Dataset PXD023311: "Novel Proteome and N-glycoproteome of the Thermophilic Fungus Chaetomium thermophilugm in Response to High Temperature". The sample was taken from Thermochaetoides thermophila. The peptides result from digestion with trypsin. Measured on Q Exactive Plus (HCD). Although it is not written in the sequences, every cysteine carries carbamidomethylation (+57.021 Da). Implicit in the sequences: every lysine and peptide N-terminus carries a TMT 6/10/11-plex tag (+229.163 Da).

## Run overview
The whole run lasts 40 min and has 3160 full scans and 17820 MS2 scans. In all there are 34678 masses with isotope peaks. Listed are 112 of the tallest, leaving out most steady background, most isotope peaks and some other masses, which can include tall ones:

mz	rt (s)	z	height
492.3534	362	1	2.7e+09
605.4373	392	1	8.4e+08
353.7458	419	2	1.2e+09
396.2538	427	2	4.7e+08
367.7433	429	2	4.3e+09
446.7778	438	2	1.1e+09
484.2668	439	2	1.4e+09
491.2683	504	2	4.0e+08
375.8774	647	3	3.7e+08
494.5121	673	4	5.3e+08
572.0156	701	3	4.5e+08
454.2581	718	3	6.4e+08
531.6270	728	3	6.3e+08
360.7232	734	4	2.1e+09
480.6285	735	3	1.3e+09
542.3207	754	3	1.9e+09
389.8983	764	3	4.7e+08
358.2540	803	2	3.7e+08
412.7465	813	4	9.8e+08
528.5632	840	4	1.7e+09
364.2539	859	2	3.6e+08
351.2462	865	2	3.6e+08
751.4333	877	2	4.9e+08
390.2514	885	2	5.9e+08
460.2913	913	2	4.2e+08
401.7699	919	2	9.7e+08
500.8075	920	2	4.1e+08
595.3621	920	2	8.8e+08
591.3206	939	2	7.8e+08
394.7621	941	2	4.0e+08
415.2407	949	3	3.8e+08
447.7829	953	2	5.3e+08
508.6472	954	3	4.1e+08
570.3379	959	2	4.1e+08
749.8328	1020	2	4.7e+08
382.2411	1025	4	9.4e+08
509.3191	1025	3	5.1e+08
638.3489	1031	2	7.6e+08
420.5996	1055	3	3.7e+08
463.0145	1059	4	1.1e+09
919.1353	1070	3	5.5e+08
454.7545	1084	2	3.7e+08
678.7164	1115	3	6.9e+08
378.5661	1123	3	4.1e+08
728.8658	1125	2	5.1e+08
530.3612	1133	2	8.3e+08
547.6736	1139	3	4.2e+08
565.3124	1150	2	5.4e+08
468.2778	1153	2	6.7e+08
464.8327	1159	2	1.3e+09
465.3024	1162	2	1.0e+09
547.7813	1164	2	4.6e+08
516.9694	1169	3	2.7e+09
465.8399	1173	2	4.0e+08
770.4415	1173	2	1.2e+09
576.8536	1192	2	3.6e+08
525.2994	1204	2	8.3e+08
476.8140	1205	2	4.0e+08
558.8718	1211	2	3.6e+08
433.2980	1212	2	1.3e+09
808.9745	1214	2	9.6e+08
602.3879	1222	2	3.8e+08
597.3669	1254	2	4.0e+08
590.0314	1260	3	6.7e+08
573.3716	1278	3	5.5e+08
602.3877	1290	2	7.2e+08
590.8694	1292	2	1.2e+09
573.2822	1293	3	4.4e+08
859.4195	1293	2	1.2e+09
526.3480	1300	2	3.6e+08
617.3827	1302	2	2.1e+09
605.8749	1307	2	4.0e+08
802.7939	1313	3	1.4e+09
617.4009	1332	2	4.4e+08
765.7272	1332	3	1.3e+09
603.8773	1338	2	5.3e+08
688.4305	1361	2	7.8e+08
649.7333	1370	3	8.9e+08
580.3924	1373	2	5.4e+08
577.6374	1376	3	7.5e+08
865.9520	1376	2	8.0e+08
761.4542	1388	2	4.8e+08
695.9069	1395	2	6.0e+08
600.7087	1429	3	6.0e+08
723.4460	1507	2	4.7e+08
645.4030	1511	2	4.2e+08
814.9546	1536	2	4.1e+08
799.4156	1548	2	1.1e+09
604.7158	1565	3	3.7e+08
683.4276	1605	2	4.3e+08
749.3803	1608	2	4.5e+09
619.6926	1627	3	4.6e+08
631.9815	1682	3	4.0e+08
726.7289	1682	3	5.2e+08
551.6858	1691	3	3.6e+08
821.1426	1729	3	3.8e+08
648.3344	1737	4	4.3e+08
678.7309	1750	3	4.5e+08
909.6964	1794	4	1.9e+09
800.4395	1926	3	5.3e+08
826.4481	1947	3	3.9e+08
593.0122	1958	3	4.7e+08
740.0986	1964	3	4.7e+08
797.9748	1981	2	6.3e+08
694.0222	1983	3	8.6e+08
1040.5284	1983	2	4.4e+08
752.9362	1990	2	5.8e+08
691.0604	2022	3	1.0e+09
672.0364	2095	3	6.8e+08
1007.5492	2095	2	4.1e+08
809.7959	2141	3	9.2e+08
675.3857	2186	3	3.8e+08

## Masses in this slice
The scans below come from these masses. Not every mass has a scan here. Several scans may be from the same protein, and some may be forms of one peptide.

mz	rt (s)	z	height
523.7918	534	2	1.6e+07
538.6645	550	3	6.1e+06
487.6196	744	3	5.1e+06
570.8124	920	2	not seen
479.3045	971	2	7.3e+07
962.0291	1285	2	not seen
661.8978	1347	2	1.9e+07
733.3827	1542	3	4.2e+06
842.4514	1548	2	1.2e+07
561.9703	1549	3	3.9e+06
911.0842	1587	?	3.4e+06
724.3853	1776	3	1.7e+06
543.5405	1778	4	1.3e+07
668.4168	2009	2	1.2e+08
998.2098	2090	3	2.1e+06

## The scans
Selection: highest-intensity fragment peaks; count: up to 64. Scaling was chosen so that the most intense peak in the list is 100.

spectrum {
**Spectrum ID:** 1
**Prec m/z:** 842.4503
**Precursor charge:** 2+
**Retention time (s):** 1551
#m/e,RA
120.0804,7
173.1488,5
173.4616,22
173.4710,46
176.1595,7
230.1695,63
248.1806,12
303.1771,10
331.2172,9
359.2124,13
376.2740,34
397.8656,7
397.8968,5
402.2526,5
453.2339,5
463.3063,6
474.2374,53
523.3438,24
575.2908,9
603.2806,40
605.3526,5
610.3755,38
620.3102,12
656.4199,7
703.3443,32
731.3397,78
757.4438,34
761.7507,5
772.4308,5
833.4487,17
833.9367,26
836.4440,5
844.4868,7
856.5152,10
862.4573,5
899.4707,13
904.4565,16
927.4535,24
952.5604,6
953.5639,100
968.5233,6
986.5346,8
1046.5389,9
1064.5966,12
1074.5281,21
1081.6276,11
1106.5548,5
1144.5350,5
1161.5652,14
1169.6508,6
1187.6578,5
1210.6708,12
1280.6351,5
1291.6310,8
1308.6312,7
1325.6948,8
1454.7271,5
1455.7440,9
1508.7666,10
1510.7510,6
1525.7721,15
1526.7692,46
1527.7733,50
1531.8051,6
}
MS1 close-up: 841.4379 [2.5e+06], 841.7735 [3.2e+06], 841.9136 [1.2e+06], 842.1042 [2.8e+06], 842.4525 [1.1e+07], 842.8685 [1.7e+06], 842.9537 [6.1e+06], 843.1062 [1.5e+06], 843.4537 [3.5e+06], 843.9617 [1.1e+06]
Marked peaks:
  376.2740 y1 +K
  523.3438 y2 +F
  610.3755 y3 +S
  757.4438 y4 +F
  856.5152 y5 +V
  953.5639 y6 +P
  1081.6276 y7 +Q
  1210.6708 y8 +E
  1325.6948 y9 +D
  359.2124 b1 +E
  474.2374 b2 +D
  603.2806 b3 +E
  731.3397 b4 +Q
  927.4535 b6 +PV
  1074.5281 b7 +F
  1161.5652 b8 +S
  1308.6312 b9 +F
  1064.5966 y7-NH3
  1144.5350 b8-NH3
  331.2172 a1
  575.2908 a3
  703.3443 a4
  899.4707 a6
  1046.5389 a7
  1280.6351 a9
  833.4487 precursor-H2O++
  833.9367 precursor-NH3++
  120.0804 immonium F
  230.1695 whole tag
Peptide: EDEQPVFSFK
Probability correct: 99%
Looks chimeric with: LVVDADGSVTMVTTPNDDSK/3 at m/z 841.44, with y2 463.3063, b4 656.4199, y6 904.4565, b8 986.5346, y8 1106.5548

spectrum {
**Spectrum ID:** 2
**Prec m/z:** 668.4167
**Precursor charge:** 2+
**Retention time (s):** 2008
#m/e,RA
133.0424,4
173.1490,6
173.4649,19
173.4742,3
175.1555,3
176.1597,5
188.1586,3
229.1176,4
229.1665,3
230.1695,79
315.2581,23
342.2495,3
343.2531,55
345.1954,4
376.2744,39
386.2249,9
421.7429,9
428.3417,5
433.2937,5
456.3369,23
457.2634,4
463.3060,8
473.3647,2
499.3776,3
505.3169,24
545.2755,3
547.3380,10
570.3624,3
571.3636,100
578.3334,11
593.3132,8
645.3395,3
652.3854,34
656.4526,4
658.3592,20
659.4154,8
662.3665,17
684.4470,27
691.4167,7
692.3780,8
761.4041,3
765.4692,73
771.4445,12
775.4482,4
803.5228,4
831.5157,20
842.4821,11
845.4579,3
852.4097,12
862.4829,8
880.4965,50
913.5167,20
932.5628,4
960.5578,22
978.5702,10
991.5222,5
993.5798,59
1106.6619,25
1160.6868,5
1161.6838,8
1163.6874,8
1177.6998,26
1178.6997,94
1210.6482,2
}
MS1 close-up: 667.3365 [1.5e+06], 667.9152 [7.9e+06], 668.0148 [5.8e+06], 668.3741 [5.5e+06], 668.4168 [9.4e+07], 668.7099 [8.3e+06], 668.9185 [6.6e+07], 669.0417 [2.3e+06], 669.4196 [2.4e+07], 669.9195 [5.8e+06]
Marked peaks:
  376.2744 y1 +K
  505.3169 y2 +E
  652.3854 y3 +F
  765.4692 y4 +L
  880.4965 y5 +D
  993.5798 y6 +I
  343.2531 b1 +L
  456.3369 b2 +I
  571.3636 b3 +D
  684.4470 b4 +L
  831.5157 b5 +F
  960.5578 b6 +E
  862.4829 y5-H2O
  315.2581 a1
  428.3417 a2
  656.4526 a4
  803.5228 a5
  932.5628 a6
  659.4154 precursor-H2O++
  229.1176 internal-ID
  230.1695 whole tag
Peptide: LIDLFEK
Probability correct: 99%

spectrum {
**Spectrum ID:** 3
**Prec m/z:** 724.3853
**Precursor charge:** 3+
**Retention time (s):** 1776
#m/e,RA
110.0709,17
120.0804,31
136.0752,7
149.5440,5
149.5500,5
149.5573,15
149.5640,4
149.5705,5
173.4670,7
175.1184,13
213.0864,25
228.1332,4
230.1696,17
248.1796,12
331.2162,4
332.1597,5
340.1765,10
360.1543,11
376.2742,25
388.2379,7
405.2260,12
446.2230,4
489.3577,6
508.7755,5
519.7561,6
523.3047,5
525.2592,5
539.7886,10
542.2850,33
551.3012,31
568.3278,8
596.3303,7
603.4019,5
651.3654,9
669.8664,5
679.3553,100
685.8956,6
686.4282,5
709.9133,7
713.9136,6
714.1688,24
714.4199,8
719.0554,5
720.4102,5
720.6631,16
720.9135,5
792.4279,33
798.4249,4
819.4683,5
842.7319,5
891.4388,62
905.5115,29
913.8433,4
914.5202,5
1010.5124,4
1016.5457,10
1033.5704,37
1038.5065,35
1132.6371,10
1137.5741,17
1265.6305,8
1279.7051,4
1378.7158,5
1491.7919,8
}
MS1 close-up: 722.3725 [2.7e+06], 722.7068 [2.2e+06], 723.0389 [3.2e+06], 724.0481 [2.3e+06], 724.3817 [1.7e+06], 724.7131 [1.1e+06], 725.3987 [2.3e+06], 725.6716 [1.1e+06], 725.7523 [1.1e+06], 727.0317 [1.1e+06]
Marked peaks:
  175.1184 y1 +R
  405.2260 y3 +MV
  542.2850 y4 +H
  340.1765 y5++ +H
  792.4279 y6 +L
  905.5115 y7 +L
  1033.5704 y8 +Q
  1132.6371 y9 +V
  1279.7051 y10 +F
  331.2162 b1 +T
  388.2379 b2 +G
  551.3012 b3 +Y
  679.3553 b4 +Q
  891.4388 b6 +PD
  1038.5065 b7 +F
  1137.5741 b8 +V
  1265.6305 b9 +Q
  1378.7158 b10 +L
  1491.7919 b11 +L
  525.2592 y4-NH3
  1016.5457 y8-NH3
  508.7755 y8-NH3++
  523.3047 a3
  651.3654 a4
  1010.5124 a7
  213.0864 internal-PD
  228.1332 internal-VQ
  360.1543 internal-PDF
  110.0709 immonium H
  120.0804 immonium F
  136.0752 immonium Y
  230.1696 whole tag
Peptide: TGYQPDFVQLLHHMVR with an M+1 precursor
Probability correct: 99%

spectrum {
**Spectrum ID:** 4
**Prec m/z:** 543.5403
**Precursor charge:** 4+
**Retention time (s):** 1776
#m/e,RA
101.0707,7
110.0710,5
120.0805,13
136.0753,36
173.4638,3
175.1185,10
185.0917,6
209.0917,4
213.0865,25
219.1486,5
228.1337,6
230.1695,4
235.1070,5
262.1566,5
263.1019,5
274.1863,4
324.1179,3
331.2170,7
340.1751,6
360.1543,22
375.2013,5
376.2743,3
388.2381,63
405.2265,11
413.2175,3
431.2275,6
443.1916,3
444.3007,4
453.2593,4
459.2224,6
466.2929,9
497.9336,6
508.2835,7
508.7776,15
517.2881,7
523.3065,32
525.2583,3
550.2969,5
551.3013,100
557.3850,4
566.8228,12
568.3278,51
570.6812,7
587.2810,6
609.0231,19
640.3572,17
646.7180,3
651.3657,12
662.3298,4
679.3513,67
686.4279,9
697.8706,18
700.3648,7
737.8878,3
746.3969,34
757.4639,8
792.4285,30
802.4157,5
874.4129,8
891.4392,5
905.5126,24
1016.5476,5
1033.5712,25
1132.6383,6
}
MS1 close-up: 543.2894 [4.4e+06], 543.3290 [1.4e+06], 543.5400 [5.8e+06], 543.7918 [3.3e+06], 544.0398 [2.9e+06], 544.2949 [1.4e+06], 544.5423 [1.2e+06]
Marked peaks:
  175.1185 y1 +R
  274.1863 y2 +V
  405.2265 y3 +M
  340.1751 y5++ +HH
  792.4285 y6 +L
  905.5126 y7 +L
  453.2593 y7++
  1033.5712 y8 +Q
  517.2881 y8++
  1132.6383 y9 +V
  566.8228 y9++
  640.3572 y10++ +F
  697.8706 y11++ +D
  746.3969 y12++ +P
  497.9336 y12+++
  331.2170 b1 +T
  388.2381 b2 +G
  551.3013 b3 +Y
  891.4392 b6 +QPD
  525.2583 y4-NH3
  1016.5476 y8-NH3
  508.7776 y8-NH3++
  737.8878 y12-NH3++
  662.3298 b4-NH3
  874.4129 b6-NH3
  523.3065 a3
  185.0917 internal-PD-CO
  213.0865 internal-PD
  228.1337 internal-VQ
  235.1070 internal-DF-CO
  263.1019 internal-DF
  360.1543 internal-PDF
  375.2013 internal-FVQ
  459.2224 internal-PDFV
  587.2810 internal-PDFVQ
  700.3648 internal-PDFVQL
  101.0707 immonium Q
  110.0710 immonium H
  120.0805 immonium F
  136.0753 immonium Y
  230.1695 whole tag
Peptide: TGYQPDFVQLLHHMVR with an M+1 precursor
Probability correct: 99%

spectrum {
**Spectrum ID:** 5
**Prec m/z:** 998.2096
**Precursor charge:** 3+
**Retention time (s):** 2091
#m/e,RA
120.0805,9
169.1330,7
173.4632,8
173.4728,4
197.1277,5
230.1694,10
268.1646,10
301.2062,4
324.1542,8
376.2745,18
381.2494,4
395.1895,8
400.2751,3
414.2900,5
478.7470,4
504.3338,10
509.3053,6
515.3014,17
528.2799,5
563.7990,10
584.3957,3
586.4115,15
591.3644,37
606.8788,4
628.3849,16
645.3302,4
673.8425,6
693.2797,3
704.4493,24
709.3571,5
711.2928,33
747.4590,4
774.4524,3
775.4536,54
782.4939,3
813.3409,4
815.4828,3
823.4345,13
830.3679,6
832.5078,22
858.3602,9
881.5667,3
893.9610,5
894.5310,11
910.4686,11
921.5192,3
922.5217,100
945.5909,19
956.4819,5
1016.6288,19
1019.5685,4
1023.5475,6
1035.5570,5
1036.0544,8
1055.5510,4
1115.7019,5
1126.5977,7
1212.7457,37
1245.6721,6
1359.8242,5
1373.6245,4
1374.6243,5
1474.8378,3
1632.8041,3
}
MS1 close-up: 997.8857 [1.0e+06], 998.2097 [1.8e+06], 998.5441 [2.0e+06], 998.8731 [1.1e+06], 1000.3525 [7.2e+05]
Marked peaks:
  376.2745 y1 +K
  504.3338 y2 +Q
  591.3644 y3 +S
  704.4493 y4 +I
  832.5078 y5 +Q
  945.5909 y6 +L
  1016.6288 y7 +A
  1115.7019 y8 +V
  1212.7457 y9 +P
  606.8788 y9++
  1359.8242 y10 +F
  1474.8378 y11 +D
  1035.5570 y17++
  301.2062 b1 +A
  400.2751 b2 +V
  515.3014 b3 +D
  628.3849 b4 +I
  775.4536 b5 +F
  922.5217 b6 +F
  1019.5685 b7 +P
  1245.6721 b9 +PE
  1632.8041 b13
  815.4828 y5-NH3
  747.4590 a5
  894.5310 a6
  169.1330 internal-PV-CO
  197.1277 internal-PV
  268.1646 internal-PVA
  324.1542 internal-PPE
  381.2494 internal-PVAL
  395.1895 internal-PPEA
  509.3053 internal-PVALQ
  120.0805 immonium F
  230.1694 whole tag
  1036.0544 y17++ isotope
Peptide: AVDIFFPPEASNDFPVALQISQK with an M+1 precursor
Probability correct: 98%

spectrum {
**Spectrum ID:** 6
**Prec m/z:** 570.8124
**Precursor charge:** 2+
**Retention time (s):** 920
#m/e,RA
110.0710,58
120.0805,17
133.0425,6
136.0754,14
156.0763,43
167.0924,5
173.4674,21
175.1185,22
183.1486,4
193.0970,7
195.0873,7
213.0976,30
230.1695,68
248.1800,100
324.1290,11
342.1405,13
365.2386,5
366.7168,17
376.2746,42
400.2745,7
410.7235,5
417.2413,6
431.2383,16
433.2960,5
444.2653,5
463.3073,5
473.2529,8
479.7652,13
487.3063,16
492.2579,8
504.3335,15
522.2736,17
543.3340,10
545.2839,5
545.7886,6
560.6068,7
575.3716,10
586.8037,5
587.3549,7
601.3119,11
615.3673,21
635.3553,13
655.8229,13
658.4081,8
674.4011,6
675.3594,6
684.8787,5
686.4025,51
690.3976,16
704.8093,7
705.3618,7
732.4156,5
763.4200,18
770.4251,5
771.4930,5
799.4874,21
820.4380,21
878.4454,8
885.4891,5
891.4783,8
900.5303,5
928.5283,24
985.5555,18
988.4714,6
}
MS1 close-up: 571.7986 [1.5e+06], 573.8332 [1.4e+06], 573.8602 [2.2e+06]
Marked peaks:
  156.0763 y1 +H
  213.0976 y2 +G
  342.1405 y3 +E
  400.2745 b2 +GI
  487.3063 b3 +S
  615.3673 b4 +Q
  686.4025 b5 +A
  799.4874 b6 +I
  928.5283 b7 +E
  985.5555 b8 +G
  195.0873 y2-H2O
  324.1290 y3-H2O
  658.4081 a5
  771.4930 a6
  900.5303 a7
  110.0710 immonium H
  230.1695 whole tag
Peptide: GISQAIEGH
Probability correct: 99%

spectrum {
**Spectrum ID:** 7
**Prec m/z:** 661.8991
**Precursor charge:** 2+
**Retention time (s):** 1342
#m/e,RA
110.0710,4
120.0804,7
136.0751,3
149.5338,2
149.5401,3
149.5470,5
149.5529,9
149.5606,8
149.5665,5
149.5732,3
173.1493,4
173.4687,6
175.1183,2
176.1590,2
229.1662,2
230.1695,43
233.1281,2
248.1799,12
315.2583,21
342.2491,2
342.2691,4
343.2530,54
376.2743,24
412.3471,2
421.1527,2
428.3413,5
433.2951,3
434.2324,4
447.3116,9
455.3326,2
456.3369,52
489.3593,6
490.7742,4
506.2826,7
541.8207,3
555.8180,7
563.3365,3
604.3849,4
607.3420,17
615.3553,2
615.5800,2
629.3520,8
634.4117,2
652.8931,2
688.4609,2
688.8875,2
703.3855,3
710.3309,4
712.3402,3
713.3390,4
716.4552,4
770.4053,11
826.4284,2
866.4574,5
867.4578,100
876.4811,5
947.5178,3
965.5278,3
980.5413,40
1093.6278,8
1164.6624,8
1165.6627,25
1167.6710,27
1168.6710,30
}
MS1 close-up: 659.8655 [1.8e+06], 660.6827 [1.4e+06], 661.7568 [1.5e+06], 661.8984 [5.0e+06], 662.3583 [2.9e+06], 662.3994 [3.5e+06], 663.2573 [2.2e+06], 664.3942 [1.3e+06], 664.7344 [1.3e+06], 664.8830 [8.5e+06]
Marked peaks:
  376.2743 y1 +K
  447.3116 y2 +A
  607.3420 y3 +C
  770.4053 y4 +Y
  867.4578 y5 +P
  434.2324 y5++
  980.5413 y6 +L
  490.7742 y6++
  343.2530 b1 +I
  456.3369 b2 +L
  716.4552 b4 +PY
  876.4811 b5 +C
  947.5178 b6 +A
  315.2583 a1
  428.3413 a2
  688.4609 a4
  652.8931 precursor-H2O++
  421.1527 internal-PYC
  136.0751 immonium Y
  230.1695 whole tag
Peptide: ILPYCAK
Probability correct: 99%

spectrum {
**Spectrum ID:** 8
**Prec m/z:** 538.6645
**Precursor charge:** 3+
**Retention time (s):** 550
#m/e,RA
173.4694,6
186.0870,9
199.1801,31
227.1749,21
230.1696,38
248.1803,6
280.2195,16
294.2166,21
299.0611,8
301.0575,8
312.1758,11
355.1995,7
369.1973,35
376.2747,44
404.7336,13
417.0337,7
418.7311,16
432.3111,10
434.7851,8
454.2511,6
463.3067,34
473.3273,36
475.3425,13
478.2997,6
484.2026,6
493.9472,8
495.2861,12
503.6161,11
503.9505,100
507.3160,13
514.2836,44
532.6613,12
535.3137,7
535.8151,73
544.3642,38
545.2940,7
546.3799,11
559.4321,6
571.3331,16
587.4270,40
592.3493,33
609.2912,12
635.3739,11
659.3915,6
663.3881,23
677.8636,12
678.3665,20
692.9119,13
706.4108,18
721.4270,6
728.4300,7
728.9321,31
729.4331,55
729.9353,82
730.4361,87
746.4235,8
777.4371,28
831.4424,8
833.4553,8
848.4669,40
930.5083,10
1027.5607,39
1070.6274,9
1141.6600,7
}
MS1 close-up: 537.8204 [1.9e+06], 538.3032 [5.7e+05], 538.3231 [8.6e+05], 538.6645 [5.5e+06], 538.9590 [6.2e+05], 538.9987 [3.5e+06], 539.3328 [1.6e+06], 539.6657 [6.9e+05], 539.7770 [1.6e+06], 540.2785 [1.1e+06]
Marked peaks:
  376.2747 y1 +K
  473.3273 y2 +P
  544.3642 y3 +A
  659.3915 y4 +D
  746.4235 y5 +S
  833.4553 y6 +S
  930.5083 y7 +P
  1027.5607 y8 +P
  514.2836 y8++
  587.4270 b1 +K
  294.2166 b1++
  434.7851 b4++ +PPS
  478.2997 b5++ +S
  1070.6274 b6 +D
  535.8151 b6++
  1141.6600 b7 +A
  571.3331 b7++
  559.4321 a1
  532.6613 precursor-H2O+++
  484.2026 internal-PPSSD
  230.1696 whole tag
Peptide: KPPSSDAPK
Probability correct: 99%

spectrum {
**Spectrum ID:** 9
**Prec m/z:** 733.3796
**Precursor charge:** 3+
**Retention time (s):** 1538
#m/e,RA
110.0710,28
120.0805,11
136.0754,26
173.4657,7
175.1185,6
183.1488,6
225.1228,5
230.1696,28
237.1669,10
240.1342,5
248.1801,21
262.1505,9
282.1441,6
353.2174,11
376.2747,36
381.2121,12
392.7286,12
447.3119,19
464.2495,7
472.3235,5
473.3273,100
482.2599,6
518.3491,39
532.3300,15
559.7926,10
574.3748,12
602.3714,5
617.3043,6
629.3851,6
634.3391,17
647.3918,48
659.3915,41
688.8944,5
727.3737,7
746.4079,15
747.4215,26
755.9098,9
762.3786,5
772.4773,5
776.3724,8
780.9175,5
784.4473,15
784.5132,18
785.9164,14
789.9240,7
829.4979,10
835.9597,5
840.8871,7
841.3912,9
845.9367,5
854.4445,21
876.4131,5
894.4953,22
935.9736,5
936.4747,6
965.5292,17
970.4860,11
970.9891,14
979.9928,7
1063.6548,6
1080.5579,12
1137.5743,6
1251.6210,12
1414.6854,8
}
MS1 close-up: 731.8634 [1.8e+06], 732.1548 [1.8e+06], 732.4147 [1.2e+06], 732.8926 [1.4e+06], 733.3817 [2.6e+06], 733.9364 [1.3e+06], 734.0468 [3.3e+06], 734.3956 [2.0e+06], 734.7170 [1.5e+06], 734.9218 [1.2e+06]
Marked peaks:
  376.2747 y1 +K
  447.3119 y2 +A
  518.3491 y3 +A
  647.3918 y4 +E
  784.4473 y5 +H
  392.7286 y5++
  559.7926 y8++ +GNY
  617.3043 y9++ +N(deam)
  634.3391 b3 +FEQ
  747.4215 b4 +L
  894.4953 b5 +F
  965.5292 b6 +A
  1080.5579 b7 +N(deam)
  1137.5743 b8 +G
  1251.6210 b9 +N
  1414.6854 b10 +Y
  776.3724 b11++ +H
  840.8871 b12++ +E
  876.4131 b13++ +A
  629.3851 y4-H2O
  727.3737 precursor-H2O+++
  110.0710 immonium H
  120.0805 immonium F
  136.0754 immonium Y
  230.1696 whole tag
  841.3912 b12++ isotope
Peptide: FEQLFAN(deam)GNYHEAAK
Probability correct: 99%

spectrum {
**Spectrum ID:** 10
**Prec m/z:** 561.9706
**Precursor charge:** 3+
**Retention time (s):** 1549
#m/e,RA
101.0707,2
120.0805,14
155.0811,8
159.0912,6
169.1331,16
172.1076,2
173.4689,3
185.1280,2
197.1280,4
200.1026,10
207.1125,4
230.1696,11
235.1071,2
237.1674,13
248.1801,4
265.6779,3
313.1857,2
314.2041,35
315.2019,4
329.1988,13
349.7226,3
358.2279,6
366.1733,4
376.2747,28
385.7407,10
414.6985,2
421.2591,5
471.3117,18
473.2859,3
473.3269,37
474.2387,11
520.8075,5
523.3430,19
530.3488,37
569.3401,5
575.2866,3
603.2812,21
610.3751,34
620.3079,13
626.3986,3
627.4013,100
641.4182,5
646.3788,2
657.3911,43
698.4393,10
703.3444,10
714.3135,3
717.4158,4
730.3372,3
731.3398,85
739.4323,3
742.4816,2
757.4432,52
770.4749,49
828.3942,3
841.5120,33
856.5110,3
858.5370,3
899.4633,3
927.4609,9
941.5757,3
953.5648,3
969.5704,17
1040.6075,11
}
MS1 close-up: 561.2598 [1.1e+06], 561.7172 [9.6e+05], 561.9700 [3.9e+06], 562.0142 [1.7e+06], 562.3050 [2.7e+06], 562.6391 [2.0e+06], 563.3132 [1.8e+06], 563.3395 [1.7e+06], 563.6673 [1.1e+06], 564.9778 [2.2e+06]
Same neutral mass as scan 1, at another charge and at about the same time. Shared peaks include scan 1's b4, b6, y1, y2, y3, y4, y5 and y6.
Marked peaks:
  376.2747 y1 +K
  523.3430 y2 +F
  610.3751 y3 +S
  757.4432 y4 +F
  856.5110 y5 +V
  953.5648 y6 +P
  474.2387 b2 +ED
  603.2812 b3 +E
  731.3398 b4 +Q
  828.3942 b5 +P
  927.4609 b6 +V
  739.4323 y4-H2O
  714.3135 b4-NH3
  575.2866 a3
  703.3444 a4
  899.4633 a6
  101.0707 immonium Q
  120.0805 immonium F
  230.1696 whole tag
Peptide: EDEQPVFSFK
Probability correct: 99%

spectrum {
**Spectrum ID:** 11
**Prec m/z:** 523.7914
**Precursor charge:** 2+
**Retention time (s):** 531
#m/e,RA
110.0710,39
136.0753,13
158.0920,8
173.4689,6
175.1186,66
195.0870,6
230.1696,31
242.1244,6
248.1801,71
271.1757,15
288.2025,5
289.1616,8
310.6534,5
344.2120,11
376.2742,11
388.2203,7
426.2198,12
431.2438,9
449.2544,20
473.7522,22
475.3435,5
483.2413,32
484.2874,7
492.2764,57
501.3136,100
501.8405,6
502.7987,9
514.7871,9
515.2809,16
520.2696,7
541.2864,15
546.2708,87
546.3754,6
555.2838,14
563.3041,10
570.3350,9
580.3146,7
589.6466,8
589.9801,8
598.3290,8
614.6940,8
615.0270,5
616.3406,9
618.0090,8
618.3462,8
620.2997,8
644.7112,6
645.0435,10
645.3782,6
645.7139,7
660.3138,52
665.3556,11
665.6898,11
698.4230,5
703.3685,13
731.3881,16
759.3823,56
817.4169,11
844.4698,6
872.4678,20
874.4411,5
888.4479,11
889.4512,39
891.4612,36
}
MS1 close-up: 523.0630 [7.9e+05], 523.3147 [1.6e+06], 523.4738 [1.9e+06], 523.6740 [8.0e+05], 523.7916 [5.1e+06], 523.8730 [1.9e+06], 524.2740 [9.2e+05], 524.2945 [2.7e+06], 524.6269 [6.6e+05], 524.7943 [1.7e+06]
Marked peaks:
  175.1186 y1 +R
  288.2025 y2 +I
  501.3136 y4 +NV
  616.3406 y5 +N(deam)
  703.3685 y6 +S
  344.2120 b1 +N
  431.2438 b2 +S
  546.2708 b3 +N(deam)
  660.3138 b4 +N
  759.3823 b5 +V
  872.4678 b6 +I
  158.0920 y1-NH3
  271.1757 y2-NH3
  484.2874 y4-NH3
  731.3881 a5
  844.4698 a6
  514.7871 precursor-H2O++
  515.2809 precursor-NH3++
  230.1696 whole tag
Peptide: NSN(deam)NVIR
Probability correct: 99%

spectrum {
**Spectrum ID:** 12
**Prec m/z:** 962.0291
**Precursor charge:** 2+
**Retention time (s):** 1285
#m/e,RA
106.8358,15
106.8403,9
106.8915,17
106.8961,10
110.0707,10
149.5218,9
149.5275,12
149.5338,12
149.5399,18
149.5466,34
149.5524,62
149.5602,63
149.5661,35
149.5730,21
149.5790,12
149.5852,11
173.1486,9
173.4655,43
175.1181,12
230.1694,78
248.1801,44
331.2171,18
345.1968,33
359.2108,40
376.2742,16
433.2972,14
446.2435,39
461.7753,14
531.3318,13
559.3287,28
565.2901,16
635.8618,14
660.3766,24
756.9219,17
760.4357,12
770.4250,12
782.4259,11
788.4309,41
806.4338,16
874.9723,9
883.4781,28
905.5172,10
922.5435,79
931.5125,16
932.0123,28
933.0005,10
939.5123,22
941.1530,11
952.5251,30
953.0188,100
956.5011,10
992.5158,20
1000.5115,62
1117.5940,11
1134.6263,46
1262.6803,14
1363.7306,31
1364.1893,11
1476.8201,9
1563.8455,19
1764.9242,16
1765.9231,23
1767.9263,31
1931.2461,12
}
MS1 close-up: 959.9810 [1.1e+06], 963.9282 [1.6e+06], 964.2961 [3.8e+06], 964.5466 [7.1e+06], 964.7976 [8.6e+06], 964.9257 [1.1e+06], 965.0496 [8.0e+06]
Marked peaks:
  175.1181 y1 +R
  565.2901 y4 +FWG
  922.5435 y5 +K
  1134.6263 y7 +PD
  1262.6803 y8 +Q
  1363.7306 y9 +T
  1476.8201 y10 +I
  1563.8455 y11 +S
  782.4259 y11++
  359.2108 b1 +E
  446.2435 b2 +S
  559.3287 b3 +I
  660.3766 b4 +T
  788.4309 b5 +Q
  1000.5115 b7 +PD
  905.5172 y5-NH3
  1117.5940 y7-NH3
  770.4250 b5-H2O
  331.2171 a1
  531.3318 a3
  760.4357 a5
  952.5251 precursor-H2O++
  953.0188 precursor-NH3++
  806.4338 internal-DKFW
  230.1694 whole tag
Peptide: ESITQPDKFWGR with an M+1 precursor
Probability correct: 99%

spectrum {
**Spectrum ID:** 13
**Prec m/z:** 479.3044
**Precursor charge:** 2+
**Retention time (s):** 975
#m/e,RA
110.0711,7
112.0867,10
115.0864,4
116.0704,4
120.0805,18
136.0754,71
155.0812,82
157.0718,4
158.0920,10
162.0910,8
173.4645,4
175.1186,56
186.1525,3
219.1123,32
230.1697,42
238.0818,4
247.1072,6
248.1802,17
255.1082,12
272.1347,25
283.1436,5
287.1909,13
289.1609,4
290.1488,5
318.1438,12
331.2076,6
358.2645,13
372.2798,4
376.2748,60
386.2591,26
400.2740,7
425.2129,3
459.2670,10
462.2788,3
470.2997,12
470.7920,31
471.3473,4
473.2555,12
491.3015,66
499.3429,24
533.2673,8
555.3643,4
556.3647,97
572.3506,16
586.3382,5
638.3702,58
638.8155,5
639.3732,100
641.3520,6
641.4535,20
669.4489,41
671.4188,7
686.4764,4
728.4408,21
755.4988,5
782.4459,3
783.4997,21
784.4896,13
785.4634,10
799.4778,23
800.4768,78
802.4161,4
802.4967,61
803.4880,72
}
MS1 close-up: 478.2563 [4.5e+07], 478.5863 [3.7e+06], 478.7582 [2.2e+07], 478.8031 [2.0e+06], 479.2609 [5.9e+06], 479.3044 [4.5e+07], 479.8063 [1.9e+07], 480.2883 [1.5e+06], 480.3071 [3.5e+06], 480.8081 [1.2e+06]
Marked peaks:
  175.1186 y1 +R
  289.1609 y2 +N
  459.2670 y4 +GI
  572.3506 y5 +L
  671.4188 y6 +V
  287.1909 b1 +G
  386.2591 b2 +V
  499.3429 b3 +L
  556.3647 b4 +G
  669.4489 b5 +I
  158.0920 y1-NH3
  272.1347 y2-NH3
  358.2645 a2
  471.3473 a3
  641.4535 a5
  470.2997 precursor-H2O++
  470.7920 precursor-NH3++
  112.0867 immonium R-NH3
  230.1697 whole tag
Peptide: GVLGINR
Probability correct: 99%

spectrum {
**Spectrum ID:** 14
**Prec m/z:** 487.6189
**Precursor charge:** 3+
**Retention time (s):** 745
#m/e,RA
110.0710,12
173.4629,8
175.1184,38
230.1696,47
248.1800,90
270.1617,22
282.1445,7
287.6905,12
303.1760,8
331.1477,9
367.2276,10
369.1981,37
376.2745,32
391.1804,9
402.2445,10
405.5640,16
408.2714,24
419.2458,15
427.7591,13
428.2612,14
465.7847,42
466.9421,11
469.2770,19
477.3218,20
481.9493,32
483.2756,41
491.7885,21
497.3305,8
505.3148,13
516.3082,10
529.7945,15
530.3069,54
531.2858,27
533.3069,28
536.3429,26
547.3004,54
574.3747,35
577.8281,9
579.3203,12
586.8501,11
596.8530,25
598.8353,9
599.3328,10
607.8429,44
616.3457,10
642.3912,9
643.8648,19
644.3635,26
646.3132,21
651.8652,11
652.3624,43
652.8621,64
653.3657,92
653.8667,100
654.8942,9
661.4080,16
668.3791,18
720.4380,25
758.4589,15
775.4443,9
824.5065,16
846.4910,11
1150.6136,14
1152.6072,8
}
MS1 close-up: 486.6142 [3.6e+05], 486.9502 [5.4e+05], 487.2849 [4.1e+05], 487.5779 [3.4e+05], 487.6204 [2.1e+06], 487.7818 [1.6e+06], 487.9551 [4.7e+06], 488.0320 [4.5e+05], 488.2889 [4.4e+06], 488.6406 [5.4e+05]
Marked peaks:
  175.1184 y1 +R
  402.2445 y3 +IN
  531.2858 y4 +E
  646.3132 y5 +D
  408.2714 b3++ +LKD
  465.7847 b4++ +D
  530.3069 b5++ +E
  586.8501 b6++ +I
  643.8648 b7++ +N
  230.1696 whole tag
  644.3635 b7++ isotope
Peptide: LKDDEINR
Probability correct: 99%

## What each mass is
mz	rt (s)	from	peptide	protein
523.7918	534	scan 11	NSN(deam)NVIR	Clathrin heavy chain (G0SHQ1)
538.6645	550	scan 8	KPPSSDAPK	1,3-beta-glucanosyltransferase (G0S249)
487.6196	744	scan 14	LKDDEINR	1,3-beta-glucanosyltransferase (G0S249)
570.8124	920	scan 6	GISQAIEGH	Clathrin heavy chain (G0SHQ1)
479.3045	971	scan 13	GVLGINR	Clathrin heavy chain (G0SHQ1)
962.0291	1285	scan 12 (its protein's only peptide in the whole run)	ESITQPDKFWGR with an M+1 precursor	Acetyl-coenzyme A synthetase (G0RZW2) (rests on one peptide)
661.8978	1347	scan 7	ILPYCAK	Clathrin heavy chain (G0SHQ1)
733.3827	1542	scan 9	FEQLFAN(deam)GNYHEAAK	Clathrin heavy chain (G0SHQ1)
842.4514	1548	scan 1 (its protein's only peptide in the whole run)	EDEQPVFSFK	Threonine dehydratase (G0SAX5) (rests on one peptide)
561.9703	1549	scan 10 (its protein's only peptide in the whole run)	EDEQPVFSFK	Threonine dehydratase (G0SAX5) (rests on one peptide)
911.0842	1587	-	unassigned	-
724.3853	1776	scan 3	TGYQPDFVQLLHHMVR with an M+1 precursor	Clathrin heavy chain (G0SHQ1)
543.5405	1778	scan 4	TGYQPDFVQLLHHMVR with an M+1 precursor	Clathrin heavy chain (G0SHQ1)
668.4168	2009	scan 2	LIDLFEK	Clathrin heavy chain (G0SHQ1)
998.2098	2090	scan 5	AVDIFFPPEASNDFPVALQISQK with an M+1 precursor	Clathrin heavy chain (G0SHQ1)

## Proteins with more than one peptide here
- Scans 2, 3, 4, 5, 6, 7, 9, 11 and 13: 8 peptides of Clathrin heavy chain (CTHT_0072960, G0SHQ1, Chaetomium thermophilum). These scans cover residues 59-65, 194-202, 251-273, 318-324, 371-385, 504-526 and 705-711 of its 1682 residues.
- Scans 8 and 14: 2 peptides of 1,3-beta-glucanosyltransferase (CTHT_0015980, G0S249, Chaetomium thermophilum). These scans cover residues 343-351 and 422-429 of its 482 residues.